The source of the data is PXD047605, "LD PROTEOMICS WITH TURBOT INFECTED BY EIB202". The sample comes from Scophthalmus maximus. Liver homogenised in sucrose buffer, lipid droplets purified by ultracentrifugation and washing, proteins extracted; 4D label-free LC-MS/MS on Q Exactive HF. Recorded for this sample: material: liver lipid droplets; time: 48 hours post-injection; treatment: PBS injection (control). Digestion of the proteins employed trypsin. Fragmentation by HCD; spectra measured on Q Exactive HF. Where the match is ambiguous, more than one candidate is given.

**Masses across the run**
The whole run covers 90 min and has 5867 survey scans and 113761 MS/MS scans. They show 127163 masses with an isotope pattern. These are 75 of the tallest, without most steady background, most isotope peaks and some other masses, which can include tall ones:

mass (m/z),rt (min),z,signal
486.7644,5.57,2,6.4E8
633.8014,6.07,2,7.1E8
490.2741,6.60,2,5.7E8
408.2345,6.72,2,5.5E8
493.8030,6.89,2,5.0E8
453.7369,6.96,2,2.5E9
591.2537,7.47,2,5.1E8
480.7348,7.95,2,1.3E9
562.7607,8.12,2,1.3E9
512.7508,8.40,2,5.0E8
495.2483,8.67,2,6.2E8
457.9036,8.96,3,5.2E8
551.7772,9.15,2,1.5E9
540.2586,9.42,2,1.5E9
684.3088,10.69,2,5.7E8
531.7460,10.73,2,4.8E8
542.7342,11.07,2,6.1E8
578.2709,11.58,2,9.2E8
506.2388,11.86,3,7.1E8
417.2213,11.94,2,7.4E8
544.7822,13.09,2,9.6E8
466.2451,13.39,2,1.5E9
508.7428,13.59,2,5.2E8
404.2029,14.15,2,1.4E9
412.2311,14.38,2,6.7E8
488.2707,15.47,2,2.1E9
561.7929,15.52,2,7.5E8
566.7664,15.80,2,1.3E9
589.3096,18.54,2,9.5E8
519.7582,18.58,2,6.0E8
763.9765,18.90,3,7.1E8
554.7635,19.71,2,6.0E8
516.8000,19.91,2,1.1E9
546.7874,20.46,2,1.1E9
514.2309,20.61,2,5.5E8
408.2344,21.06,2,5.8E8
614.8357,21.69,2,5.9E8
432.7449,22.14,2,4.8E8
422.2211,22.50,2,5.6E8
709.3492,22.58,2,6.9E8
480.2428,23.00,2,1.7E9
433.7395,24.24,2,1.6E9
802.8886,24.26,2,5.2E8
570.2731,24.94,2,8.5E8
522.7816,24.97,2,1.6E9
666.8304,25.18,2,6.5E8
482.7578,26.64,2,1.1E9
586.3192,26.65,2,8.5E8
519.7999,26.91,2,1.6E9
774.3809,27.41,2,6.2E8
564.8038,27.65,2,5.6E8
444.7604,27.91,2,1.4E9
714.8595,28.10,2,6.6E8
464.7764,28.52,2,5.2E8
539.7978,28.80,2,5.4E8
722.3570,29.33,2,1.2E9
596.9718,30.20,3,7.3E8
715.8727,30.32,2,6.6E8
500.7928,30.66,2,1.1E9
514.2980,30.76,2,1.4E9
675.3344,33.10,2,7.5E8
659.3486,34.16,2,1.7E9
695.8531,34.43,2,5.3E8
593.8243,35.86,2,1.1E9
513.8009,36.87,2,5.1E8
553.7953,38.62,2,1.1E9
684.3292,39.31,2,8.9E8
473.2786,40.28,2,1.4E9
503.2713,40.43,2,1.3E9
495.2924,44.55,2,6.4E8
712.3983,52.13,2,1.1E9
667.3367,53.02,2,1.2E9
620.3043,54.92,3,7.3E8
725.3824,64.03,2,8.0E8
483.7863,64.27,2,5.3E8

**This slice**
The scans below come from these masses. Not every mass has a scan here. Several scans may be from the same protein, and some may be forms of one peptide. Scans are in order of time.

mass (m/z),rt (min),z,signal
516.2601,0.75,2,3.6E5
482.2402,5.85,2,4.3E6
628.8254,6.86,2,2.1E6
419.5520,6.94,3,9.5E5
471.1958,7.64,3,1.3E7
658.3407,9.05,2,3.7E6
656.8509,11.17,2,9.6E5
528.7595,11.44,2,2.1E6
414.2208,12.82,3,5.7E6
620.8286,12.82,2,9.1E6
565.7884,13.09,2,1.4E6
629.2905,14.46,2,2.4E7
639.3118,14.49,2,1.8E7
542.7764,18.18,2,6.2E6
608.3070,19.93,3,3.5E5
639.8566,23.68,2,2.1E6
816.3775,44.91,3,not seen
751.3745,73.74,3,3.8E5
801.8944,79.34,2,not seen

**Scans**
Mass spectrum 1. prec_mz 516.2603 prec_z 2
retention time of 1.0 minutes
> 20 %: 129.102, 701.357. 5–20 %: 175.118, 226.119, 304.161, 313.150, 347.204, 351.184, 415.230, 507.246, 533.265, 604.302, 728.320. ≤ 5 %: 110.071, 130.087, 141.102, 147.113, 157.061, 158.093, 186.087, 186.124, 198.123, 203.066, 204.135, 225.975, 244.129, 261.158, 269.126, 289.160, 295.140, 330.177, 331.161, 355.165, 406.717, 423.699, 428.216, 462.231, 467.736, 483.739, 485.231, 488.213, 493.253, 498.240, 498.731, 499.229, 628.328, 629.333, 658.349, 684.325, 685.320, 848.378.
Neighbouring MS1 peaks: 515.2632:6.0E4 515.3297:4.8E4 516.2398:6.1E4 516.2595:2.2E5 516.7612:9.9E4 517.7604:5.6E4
Top hit: SDKPAADTAR
Posterior probability: 99%
Marked peaks: 158.09 -> y1-17, 175.12 -> y1, 203.07 -> b2, 244.13 -> internal DK, 313.15 -> b3-18, 330.18 -> y3-17, 331.16 -> b3, 347.20 -> y3, 351.18 -> y7^2, 406.72 -> y8-17^2, 415.23 -> y8^2, 428.22 -> b4, 462.23 -> y4, 533.27 -> y5, 604.30 -> y6, 684.33 -> y7-17, 685.32 -> b7, 701.36 -> y7

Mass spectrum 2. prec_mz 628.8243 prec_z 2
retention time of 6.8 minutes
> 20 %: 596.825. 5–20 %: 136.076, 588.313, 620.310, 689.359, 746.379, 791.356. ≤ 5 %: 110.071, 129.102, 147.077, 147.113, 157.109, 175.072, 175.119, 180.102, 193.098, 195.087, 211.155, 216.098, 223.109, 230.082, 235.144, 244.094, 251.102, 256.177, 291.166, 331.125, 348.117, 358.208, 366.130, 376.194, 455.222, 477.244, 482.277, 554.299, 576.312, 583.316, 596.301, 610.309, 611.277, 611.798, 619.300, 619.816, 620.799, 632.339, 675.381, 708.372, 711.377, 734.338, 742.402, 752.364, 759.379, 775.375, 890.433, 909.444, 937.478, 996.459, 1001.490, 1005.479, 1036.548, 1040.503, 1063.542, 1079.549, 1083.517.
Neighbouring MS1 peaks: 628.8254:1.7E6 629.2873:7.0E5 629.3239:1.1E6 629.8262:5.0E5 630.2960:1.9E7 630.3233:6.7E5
Top hit: RVPEPEVQM(ox)R
Posterior probability: 90%
Marked peaks: 157.11 -> y1-18, 175.12 -> y1, 256.18 -> b2, 482.28 -> b4, 596.83 -> parent-64^2, 619.82 -> parent-18^2, 620.31 -> parent-17^2, 708.37 -> b6, 711.38 -> y6-64, 775.38 -> y6, 937.48 -> y8-64, 1001.49 -> y8, 1036.55 -> y9-64, 1083.52 -> y9-17
Likely also present: YSNSEVVTGSGR/2 at m/z 628.30, with 251.10 -> b2, 376.19 -> y4, 477.24 -> y5, 576.31 -> y6, 675.38 -> y7

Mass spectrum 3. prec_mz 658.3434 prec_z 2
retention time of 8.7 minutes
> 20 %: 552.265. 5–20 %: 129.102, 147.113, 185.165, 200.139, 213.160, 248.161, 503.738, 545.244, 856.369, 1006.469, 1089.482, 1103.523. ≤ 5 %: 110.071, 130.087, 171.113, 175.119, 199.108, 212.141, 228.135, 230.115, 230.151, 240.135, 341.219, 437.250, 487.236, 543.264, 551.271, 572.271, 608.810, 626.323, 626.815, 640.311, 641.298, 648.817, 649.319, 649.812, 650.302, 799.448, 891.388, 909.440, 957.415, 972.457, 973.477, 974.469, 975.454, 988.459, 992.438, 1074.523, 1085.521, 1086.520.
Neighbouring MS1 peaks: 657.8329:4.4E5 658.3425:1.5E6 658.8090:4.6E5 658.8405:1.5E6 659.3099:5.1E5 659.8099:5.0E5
Top hit: VIPPTQESTDTK
Posterior probability: 99%
Marked peaks: 129.10 -> y1-18, 130.09 -> y1-17, 147.11 -> y1, 171.11 -> internal PT-28, 185.17 -> a2, 199.11 -> internal PT, 213.16 -> b2, 230.12 -> internal TQ, 230.15 -> y2-18, 248.16 -> y2, 503.74 -> y9^2, 543.26 -> y10-18^2, 551.27 -> y5, 552.27 -> y10^2, 608.81 -> y11^2, 988.46 -> y9-18, 1006.47 -> y9, 1085.52 -> y10-18, 1086.52 -> y10-18+i, 1103.52 -> y10

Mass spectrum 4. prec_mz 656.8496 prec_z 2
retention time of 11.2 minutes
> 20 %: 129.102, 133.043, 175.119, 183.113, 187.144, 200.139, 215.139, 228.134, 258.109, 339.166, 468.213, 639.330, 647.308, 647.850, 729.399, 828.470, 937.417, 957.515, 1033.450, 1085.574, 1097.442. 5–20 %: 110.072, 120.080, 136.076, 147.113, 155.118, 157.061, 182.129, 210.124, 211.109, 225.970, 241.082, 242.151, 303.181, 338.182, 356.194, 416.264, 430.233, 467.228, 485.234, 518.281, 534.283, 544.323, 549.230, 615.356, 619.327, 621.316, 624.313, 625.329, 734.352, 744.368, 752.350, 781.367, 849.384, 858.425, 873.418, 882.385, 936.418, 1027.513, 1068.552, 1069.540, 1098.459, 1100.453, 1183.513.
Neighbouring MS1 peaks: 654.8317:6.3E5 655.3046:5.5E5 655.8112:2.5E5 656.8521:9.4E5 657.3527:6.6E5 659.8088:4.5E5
Top hit: QVQEVNAQLQR
Posterior probability: 99%
Marked peaks: 175.12 -> y1, 200.14 -> a2, 210.12 -> b2-18, 211.11 -> b2-17, 228.13 -> b2, 242.15 -> internal QL, 258.11 -> internal QE, 303.18 -> y2, 338.18 -> b3-18, 339.17 -> b3-17, 356.19 -> b3, 416.26 -> y3, 467.23 -> b4-18, 468.21 -> b4-17, 485.23 -> b4, 534.28 -> y9-18^2, 544.32 -> y4, 615.36 -> y5, 647.85 -> parent-18^2, 729.40 -> y6, 752.35 -> b7-17, 828.47 -> y7, 957.52 -> y8, 1068.55 -> y9-17, 1085.57 -> y9

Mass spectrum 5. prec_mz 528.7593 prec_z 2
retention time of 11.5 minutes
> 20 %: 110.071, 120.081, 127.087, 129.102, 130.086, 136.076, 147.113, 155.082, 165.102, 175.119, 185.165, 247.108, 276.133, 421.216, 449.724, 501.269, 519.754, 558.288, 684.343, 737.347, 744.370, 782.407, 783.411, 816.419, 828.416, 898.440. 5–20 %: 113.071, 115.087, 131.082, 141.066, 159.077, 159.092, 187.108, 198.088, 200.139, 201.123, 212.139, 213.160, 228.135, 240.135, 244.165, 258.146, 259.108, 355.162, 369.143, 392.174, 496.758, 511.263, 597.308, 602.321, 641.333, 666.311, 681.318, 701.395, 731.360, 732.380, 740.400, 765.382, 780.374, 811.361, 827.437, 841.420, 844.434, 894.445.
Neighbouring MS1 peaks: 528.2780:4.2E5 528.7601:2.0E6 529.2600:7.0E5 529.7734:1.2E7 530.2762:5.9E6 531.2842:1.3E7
Top hit: GTGPWGPEQK
Posterior probability: 95%
Marked peaks: 129.10 -> y1-18, 130.09 -> y1-17, 131.08 -> a2, 141.07 -> b2-18, 147.11 -> y1, 159.08 -> b2, 159.09 -> immonium W, 198.09 -> b3-18, 258.15 -> y2-17, 355.16 -> internal PEQ, 421.22 -> y7^2, 449.72 -> y8^2, 501.27 -> y4, 519.75 -> parent-18^2, 558.29 -> y5, 744.37 -> y6, 841.42 -> y7, 898.44 -> y8

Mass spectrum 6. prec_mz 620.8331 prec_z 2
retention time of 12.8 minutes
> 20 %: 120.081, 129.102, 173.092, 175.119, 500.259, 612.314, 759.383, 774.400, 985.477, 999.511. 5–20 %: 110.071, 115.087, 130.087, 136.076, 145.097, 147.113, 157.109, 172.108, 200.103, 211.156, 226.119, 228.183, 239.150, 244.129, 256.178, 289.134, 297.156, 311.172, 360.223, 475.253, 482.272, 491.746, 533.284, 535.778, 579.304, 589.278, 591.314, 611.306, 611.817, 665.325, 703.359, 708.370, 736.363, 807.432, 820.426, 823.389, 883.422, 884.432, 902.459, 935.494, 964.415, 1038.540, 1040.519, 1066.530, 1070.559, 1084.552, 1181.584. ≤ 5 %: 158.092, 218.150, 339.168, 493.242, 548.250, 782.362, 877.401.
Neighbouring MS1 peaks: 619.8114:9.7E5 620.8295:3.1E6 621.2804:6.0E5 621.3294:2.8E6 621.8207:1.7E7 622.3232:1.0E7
Compared with scan 2, the neutral mass is about 15.98 Da lighter. Recurring here: scan 2's b2, b4, b6 and y1. Shifted by that mass: scan 2's y6 to 759.38.
Top hit: RVPEPEVQMR
Posterior probability: 90%
Marked peaks: 157.11 -> y1-18, 158.09 -> y1-17, 175.12 -> y1, 228.18 -> a2, 239.15 -> b2-17, 256.18 -> b2, 289.13 -> y2-17, 482.27 -> b4, 493.24 -> y8^2, 533.28 -> y4, 611.82 -> parent-18^2, 612.31 -> parent-17^2, 708.37 -> b6, 759.38 -> y6, 807.43 -> b7, 935.49 -> b8, 985.48 -> y8, 1038.54 -> a9, 1066.53 -> b9, 1084.55 -> y9
Likely also present: TAAPQALDDAAAK/2 at m/z 621.82, with 147.11 -> y1, 173.09 -> b2, 218.15 -> y2, 244.13 -> b3, 360.22 -> y4, 475.25 -> y5, 703.36 -> y7, 774.40 -> y8, 902.46 -> y9, 999.51 -> y10

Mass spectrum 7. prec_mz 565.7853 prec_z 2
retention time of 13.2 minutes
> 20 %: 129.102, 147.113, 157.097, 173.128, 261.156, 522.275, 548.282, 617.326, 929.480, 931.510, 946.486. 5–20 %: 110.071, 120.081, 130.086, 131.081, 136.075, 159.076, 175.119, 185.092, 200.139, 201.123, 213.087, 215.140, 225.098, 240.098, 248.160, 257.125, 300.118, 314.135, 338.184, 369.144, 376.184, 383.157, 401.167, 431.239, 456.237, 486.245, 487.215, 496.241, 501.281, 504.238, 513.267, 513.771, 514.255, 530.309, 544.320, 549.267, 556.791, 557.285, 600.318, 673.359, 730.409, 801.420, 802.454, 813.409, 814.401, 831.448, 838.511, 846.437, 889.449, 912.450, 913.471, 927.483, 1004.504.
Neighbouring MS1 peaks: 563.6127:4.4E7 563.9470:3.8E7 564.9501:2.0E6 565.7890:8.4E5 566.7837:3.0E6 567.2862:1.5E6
Top hit: SPDTILQNDK
Posterior probability: 55%
Alternative assignments: SPDTILQN(deam)NK 25%; SPDTILENNK 5%
Different peptides fit this precursor.
Marked peaks (top candidate): 129.10 -> y1-18, 130.09 -> y1-17, 147.11 -> y1, 157.10 -> a2, 185.09 -> b2, 300.12 -> b3, 314.14 -> internal PDT, 376.18 -> y3, 383.16 -> b4-18, 401.17 -> b4, 487.22 -> y4-17, 496.24 -> b5-18, 504.24 -> y4, 513.27 -> y9-18^2, 513.77 -> y9-18^2+i, 514.26 -> b5, 522.28 -> y9^2, 556.79 -> parent-18^2, 557.29 -> parent-17^2, 617.33 -> y5, 730.41 -> y6, 831.45 -> y7, 946.49 -> y8

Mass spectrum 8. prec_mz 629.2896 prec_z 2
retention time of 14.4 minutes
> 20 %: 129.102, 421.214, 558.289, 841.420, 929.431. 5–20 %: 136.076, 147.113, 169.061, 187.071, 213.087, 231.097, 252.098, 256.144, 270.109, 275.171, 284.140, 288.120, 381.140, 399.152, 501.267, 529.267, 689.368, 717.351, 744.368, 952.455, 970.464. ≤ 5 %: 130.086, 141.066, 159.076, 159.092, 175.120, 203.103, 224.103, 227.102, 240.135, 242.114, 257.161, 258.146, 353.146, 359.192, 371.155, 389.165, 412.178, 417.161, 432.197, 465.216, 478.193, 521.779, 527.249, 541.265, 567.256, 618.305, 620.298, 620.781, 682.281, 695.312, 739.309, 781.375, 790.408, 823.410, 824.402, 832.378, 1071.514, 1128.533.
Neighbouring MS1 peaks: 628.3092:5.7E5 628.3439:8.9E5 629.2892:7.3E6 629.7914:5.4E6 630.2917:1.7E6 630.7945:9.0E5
Top hit: EGTEPWGPEQK
Posterior probability: 99%
Marked peaks: 129.10 -> y1-18, 130.09 -> y1-17, 147.11 -> y1, 159.08 -> a2, 159.09 -> immonium W, 169.06 -> b2-18, 187.07 -> b2, 203.10 -> internal TE-28, 213.09 -> internal TE-18, 227.10 -> internal EP, 231.10 -> internal TE, 256.14 -> internal PW-28, 257.16 -> y2-18, 258.15 -> y2-17, 270.11 -> b3-18, 275.17 -> y2, 284.14 -> internal PW, 288.12 -> b3, 389.17 -> a4, 399.15 -> b4-18, 417.16 -> b4, 421.21 -> y7^2, 501.27 -> y4, 527.25 -> y9-18^2, 541.27 -> y5-17, 558.29 -> y5, 567.26 -> internal PWGPE, 620.78 -> parent-17^2, 682.28 -> b6-18, 695.31 -> internal PWGPEQ, 739.31 -> b7-18, 744.37 -> y6, 823.41 -> y7-18, 824.40 -> y7-17, 841.42 -> y7, 952.46 -> y8-18, 970.46 -> y8, 1071.51 -> y9, 1128.53 -> y10

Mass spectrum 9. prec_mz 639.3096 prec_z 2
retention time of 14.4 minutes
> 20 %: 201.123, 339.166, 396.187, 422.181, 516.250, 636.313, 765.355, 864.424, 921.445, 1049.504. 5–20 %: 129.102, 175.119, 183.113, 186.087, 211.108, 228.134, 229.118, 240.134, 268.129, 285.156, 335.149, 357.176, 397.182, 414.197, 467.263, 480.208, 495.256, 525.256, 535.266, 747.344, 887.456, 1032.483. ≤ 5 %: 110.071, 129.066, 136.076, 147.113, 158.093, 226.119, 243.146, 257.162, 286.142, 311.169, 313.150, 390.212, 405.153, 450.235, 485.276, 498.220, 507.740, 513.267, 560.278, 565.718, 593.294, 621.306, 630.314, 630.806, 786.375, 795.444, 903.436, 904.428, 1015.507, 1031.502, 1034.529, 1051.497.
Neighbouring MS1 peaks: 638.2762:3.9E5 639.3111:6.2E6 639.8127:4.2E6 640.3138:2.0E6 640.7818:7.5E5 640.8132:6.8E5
Top hit: EVQGVETISC(cam)R
Posterior probability: 99%
Marked peaks: 158.09 -> y1-17, 175.12 -> y1, 186.09 -> internal QG, 201.12 -> a2, 211.11 -> b2-18, 228.13 -> internal VQ, 229.12 -> b2, 285.16 -> internal VQG, 335.15 -> y2, 339.17 -> b3-18, 357.18 -> b3, 396.19 -> b4-18, 405.15 -> y3-17, 414.20 -> b4, 422.18 -> y3, 495.26 -> b5-18, 513.27 -> b5, 516.25 -> y9-18^2, 525.26 -> y9^2, 535.27 -> y4, 636.31 -> y5, 747.34 -> y6-18, 765.36 -> y6, 864.42 -> y7, 903.44 -> y8-18, 921.45 -> y8, 1031.50 -> y9-18, 1032.48 -> y9-17, 1049.50 -> y9

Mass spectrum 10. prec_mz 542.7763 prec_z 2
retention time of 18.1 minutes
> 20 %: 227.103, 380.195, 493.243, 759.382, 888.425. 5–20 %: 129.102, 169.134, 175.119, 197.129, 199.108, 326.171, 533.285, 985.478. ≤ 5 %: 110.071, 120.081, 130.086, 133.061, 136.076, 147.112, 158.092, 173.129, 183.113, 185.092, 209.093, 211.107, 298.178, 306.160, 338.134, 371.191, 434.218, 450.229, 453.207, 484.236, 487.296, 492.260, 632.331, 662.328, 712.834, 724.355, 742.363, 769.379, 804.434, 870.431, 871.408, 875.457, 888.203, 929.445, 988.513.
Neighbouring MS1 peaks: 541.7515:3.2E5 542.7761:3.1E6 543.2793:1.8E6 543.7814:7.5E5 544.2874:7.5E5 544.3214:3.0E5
Compared with scan 6, the neutral mass is about 156.11 Da lighter. Shared peaks include scan 6's y1, y4, y6, y8 and y8^2.
Top hit: VPEPEVQMR
Posterior probability: 99%
Marked peaks: 158.09 -> y1-17, 169.13 -> a2, 175.12 -> y1, 197.13 -> b2, 199.11 -> internal PE-28, 209.09 -> internal PE-18, 227.10 -> internal PE, 298.18 -> a3, 306.16 -> y2, 326.17 -> b3, 371.19 -> y6-18^2, 380.20 -> y6^2, 434.22 -> y3, 484.24 -> y8-18^2, 493.24 -> y8^2, 533.29 -> y4, 662.33 -> y5, 759.38 -> y6, 888.43 -> y7, 985.48 -> y8

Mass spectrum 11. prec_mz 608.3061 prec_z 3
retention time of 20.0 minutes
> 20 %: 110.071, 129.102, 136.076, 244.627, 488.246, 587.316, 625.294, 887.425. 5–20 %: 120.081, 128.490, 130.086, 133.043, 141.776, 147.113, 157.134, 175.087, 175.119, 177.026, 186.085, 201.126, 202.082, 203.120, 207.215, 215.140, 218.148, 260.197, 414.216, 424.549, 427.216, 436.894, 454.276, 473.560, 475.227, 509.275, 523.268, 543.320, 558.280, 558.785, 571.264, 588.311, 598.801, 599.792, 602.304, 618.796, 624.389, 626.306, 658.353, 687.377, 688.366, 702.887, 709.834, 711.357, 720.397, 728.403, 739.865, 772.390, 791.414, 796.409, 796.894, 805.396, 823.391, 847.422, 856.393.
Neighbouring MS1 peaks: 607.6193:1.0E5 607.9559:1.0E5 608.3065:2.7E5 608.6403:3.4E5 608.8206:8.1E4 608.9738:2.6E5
Top hit: EHSTVAPTIDNAVPSER
Posterior probability: 90%
Marked peaks: 110.07 -> immonium H, 175.12 -> y1, 244.63 -> y4^2, 427.22 -> internal PTID, 488.25 -> y4, 587.32 -> y5, 602.30 -> parent-18^3, 618.80 -> b12^2, 625.29 -> b6, 658.35 -> y6, 772.39 -> y7, 823.39 -> b8, 847.42 -> y16^2, 887.43 -> y8

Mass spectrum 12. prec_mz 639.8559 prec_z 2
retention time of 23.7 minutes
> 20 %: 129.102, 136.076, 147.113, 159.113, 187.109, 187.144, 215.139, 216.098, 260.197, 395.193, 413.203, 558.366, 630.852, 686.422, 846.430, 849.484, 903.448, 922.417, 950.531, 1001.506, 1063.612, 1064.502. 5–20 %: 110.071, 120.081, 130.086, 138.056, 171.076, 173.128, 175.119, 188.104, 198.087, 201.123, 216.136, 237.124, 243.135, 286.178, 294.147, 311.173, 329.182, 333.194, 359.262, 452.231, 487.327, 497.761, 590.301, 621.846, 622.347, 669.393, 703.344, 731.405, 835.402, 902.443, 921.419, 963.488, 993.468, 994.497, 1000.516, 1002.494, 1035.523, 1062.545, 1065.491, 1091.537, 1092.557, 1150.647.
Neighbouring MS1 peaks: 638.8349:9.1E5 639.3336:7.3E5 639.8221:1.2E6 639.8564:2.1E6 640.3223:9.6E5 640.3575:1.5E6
Top hit: QSLTYQAQVIK
Posterior probability: 99%
Marked peaks: 129.10 -> y1-18, 130.09 -> y1-17, 136.08 -> immonium Y, 147.11 -> y1, 173.13 -> internal SL-28, 187.14 -> internal LT-28, 188.10 -> a2, 198.09 -> b2-18, 201.12 -> internal SL, 215.14 -> internal LT, 216.10 -> b2, 260.20 -> y2, 311.17 -> b3-18, 329.18 -> b3, 359.26 -> y3, 413.20 -> b4-17, 487.33 -> y4, 558.37 -> y5, 630.85 -> parent-18^2, 669.39 -> y6-17, 686.42 -> y6, 703.34 -> b6-18, 849.48 -> y7, 902.44 -> b8-18, 950.53 -> y8, 1001.51 -> b9-18, 1002.49 -> b9-17, 1063.61 -> y9, 1150.65 -> y10

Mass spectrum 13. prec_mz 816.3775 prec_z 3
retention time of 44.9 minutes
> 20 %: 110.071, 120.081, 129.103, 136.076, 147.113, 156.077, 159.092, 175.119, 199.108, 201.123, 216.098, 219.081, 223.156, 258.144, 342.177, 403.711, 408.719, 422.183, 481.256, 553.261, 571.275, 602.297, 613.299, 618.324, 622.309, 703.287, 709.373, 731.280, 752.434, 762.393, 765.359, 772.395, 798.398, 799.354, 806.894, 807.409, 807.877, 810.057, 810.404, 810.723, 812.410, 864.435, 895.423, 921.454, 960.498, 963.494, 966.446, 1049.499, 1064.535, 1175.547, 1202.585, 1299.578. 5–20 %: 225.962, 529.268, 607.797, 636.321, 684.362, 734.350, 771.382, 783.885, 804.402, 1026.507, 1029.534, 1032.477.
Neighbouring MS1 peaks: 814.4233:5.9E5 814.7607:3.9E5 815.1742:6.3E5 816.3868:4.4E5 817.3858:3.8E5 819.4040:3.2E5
Top hit: (cam)-SPDTILQNDEEVQGVETISC(cam)R
Posterior probability: 20%
Alternative assignments: SPD(cam)TILQNDEEVQGVETISC(cam)R 20%
The peaks do not settle the modification site.
Marked peaks (top candidate): 175.12 -> y1, 422.18 -> y3, 553.26 -> b5-18, 571.28 -> b5, 636.32 -> y5, 684.36 -> b6, 765.36 -> y6, 810.72 -> parent-17^3, 812.41 -> b7, 864.44 -> y7, 921.45 -> y8, 1032.48 -> y9-17, 1049.50 -> y9, 1299.58 -> b11

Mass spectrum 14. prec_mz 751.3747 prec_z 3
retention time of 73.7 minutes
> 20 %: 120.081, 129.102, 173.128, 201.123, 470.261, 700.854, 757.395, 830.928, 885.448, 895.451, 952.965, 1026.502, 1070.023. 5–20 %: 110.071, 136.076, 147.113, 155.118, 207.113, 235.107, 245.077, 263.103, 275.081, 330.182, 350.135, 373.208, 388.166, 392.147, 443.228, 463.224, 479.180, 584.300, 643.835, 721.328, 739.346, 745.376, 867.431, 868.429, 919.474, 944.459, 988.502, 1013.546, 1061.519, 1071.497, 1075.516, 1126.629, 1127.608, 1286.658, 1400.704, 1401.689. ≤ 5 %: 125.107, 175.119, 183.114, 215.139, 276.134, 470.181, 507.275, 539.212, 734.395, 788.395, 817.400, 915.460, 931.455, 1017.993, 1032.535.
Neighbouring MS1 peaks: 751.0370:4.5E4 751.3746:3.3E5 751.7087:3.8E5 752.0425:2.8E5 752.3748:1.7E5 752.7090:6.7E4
Top hit: LSFDEFLNC(cam)LKPGFNPPEK
Posterior probability: 99%
Marked peaks: 120.08 -> immonium F, 129.10 -> y1-18, 147.11 -> y1, 173.13 -> a2, 183.11 -> b2-18, 201.12 -> b2, 207.11 -> internal SF-28, 235.11 -> internal SF, 245.08 -> internal DE, 263.10 -> internal FD, 275.08 -> internal NC(cam), 330.18 -> b3-18, 350.14 -> internal SFD, 373.21 -> y3, 388.17 -> internal LNC(cam), 392.15 -> internal FDE, 443.23 -> y8^2, 463.22 -> b4, 470.26 -> y4, 479.18 -> internal SFDE, 507.28 -> y9^2, 539.21 -> internal FDEF, 584.30 -> y5, 643.84 -> y11^2, 700.85 -> y12^2, 745.38 -> parent-18^3, 757.40 -> y13^2, 788.40 -> y7, 830.93 -> y14^2, 867.43 -> y8-18, 868.43 -> y8-17, 885.45 -> y8, 895.45 -> y15^2, 931.46 -> b16-18^2, 944.46 -> y16-17^2, 952.97 -> y16^2, 1013.55 -> y9, 1017.99 -> y17-17^2, 1026.50 -> y17^2, 1070.02 -> y18^2, 1126.63 -> y10, 1286.66 -> y11, 1400.70 -> y12

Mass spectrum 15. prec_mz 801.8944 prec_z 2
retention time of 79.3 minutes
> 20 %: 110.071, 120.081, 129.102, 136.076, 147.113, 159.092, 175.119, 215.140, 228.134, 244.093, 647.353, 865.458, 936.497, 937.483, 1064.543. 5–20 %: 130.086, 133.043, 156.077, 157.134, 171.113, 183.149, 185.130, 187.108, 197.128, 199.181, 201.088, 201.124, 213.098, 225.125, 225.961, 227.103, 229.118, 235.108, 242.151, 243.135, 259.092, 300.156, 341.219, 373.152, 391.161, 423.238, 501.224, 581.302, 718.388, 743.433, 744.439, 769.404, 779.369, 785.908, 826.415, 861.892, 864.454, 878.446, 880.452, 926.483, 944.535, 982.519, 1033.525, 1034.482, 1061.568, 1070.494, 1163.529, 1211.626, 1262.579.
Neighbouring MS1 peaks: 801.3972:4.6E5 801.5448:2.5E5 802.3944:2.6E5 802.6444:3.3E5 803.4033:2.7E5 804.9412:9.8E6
Top hit: ENFFQAFAPVFER as its M+1 isotope
Posterior probability: 99%
Marked peaks: 120.08 -> immonium F, 175.12 -> y1, 244.09 -> b2, 373.15 -> b3-18, 391.16 -> b3, 647.35 -> y5, 718.39 -> y6, 865.46 -> y7, 936.50 -> y8, 1034.48 -> b9-18, 1064.54 -> y9, 1211.63 -> y10

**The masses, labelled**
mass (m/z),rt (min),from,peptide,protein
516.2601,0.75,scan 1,SDKPAADTAR,Hypoxia up-regulated protein 1 (A0A6A4T6F6)
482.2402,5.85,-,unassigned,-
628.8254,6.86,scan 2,RVPEPEVQM(ox)R,Putative SLAM family member 9-like (A0A2U9CDH0)
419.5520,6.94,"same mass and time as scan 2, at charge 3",RVPEPEVQM(ox)R,Putative SLAM family member 9-like (A0A2U9CDH0)
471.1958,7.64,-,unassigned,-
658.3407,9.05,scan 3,VIPPTQESTDTK,Hypoxia up-regulated protein 1 (A0A6A4T6F6)
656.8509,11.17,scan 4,QVQEVNAQLQR,DNAJC2
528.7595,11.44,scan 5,GTGPWGPEQK,Putative SLAM family member 9-like (A0A2U9CDH0)
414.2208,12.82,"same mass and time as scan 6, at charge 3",RVPEPEVQMR,Putative SLAM family member 9-like (A0A2U9CDH0)
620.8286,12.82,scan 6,RVPEPEVQMR,Putative SLAM family member 9-like (A0A2U9CDH0)
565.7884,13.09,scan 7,SPDTILQNDK (uncertain),-
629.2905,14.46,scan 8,EGTEPWGPEQK,a variant or close relative of Putative SLAM family member 9-like (A0A2U9CDH0)
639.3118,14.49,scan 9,EVQGVETISC(cam)R,Putative SLAM family member 9-like (A0A2U9CDH0)
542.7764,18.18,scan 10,VPEPEVQMR,Putative SLAM family member 9-like (A0A2U9CDH0)
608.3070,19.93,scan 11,EHSTVAPTIDNAVPSER,DNAJC2
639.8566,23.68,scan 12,QSLTYQAQVIK,Putative SLAM family member 9-like (A0A2U9CDH0)
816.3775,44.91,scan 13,(cam)-SPDTILQNDEEVQGVETISC(cam)R (only a guess),"Putative SLAM family member 9-like (A0A2U9CDH0), if the peptide is right"
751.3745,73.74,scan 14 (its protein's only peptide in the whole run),LSFDEFLNC(cam)LKPGFNPPEK,Follistatin-related protein 1 (A0A6A4RWR3) (rests on one peptide)
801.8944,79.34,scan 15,ENFFQAFAPVFER as its M+1 isotope,DNAJC2

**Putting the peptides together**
- Scans 1 and 3: 2 peptides of Hypoxia up-regulated protein 1 (F2P81_009228, A0A6A4T6F6). These scans cover residues 1812-1823 and 1865-1874 of its 1876 residues.
- Scans 2, 5, 6, 8, 9, 10 and 12: 6 peptides of Putative SLAM family member 9-like (SMAX5B_017748, A0A2U9CDH0) or of its close relatives. Scan 13 may belong here too.
- Scans 4, 11 and 15: 3 peptides of DnaJ homolog subfamily C member 2 (DNAJC2, A0A8D2ZG15). These scans cover residues 179-191, 417-427 and 532-548 of its 624 residues.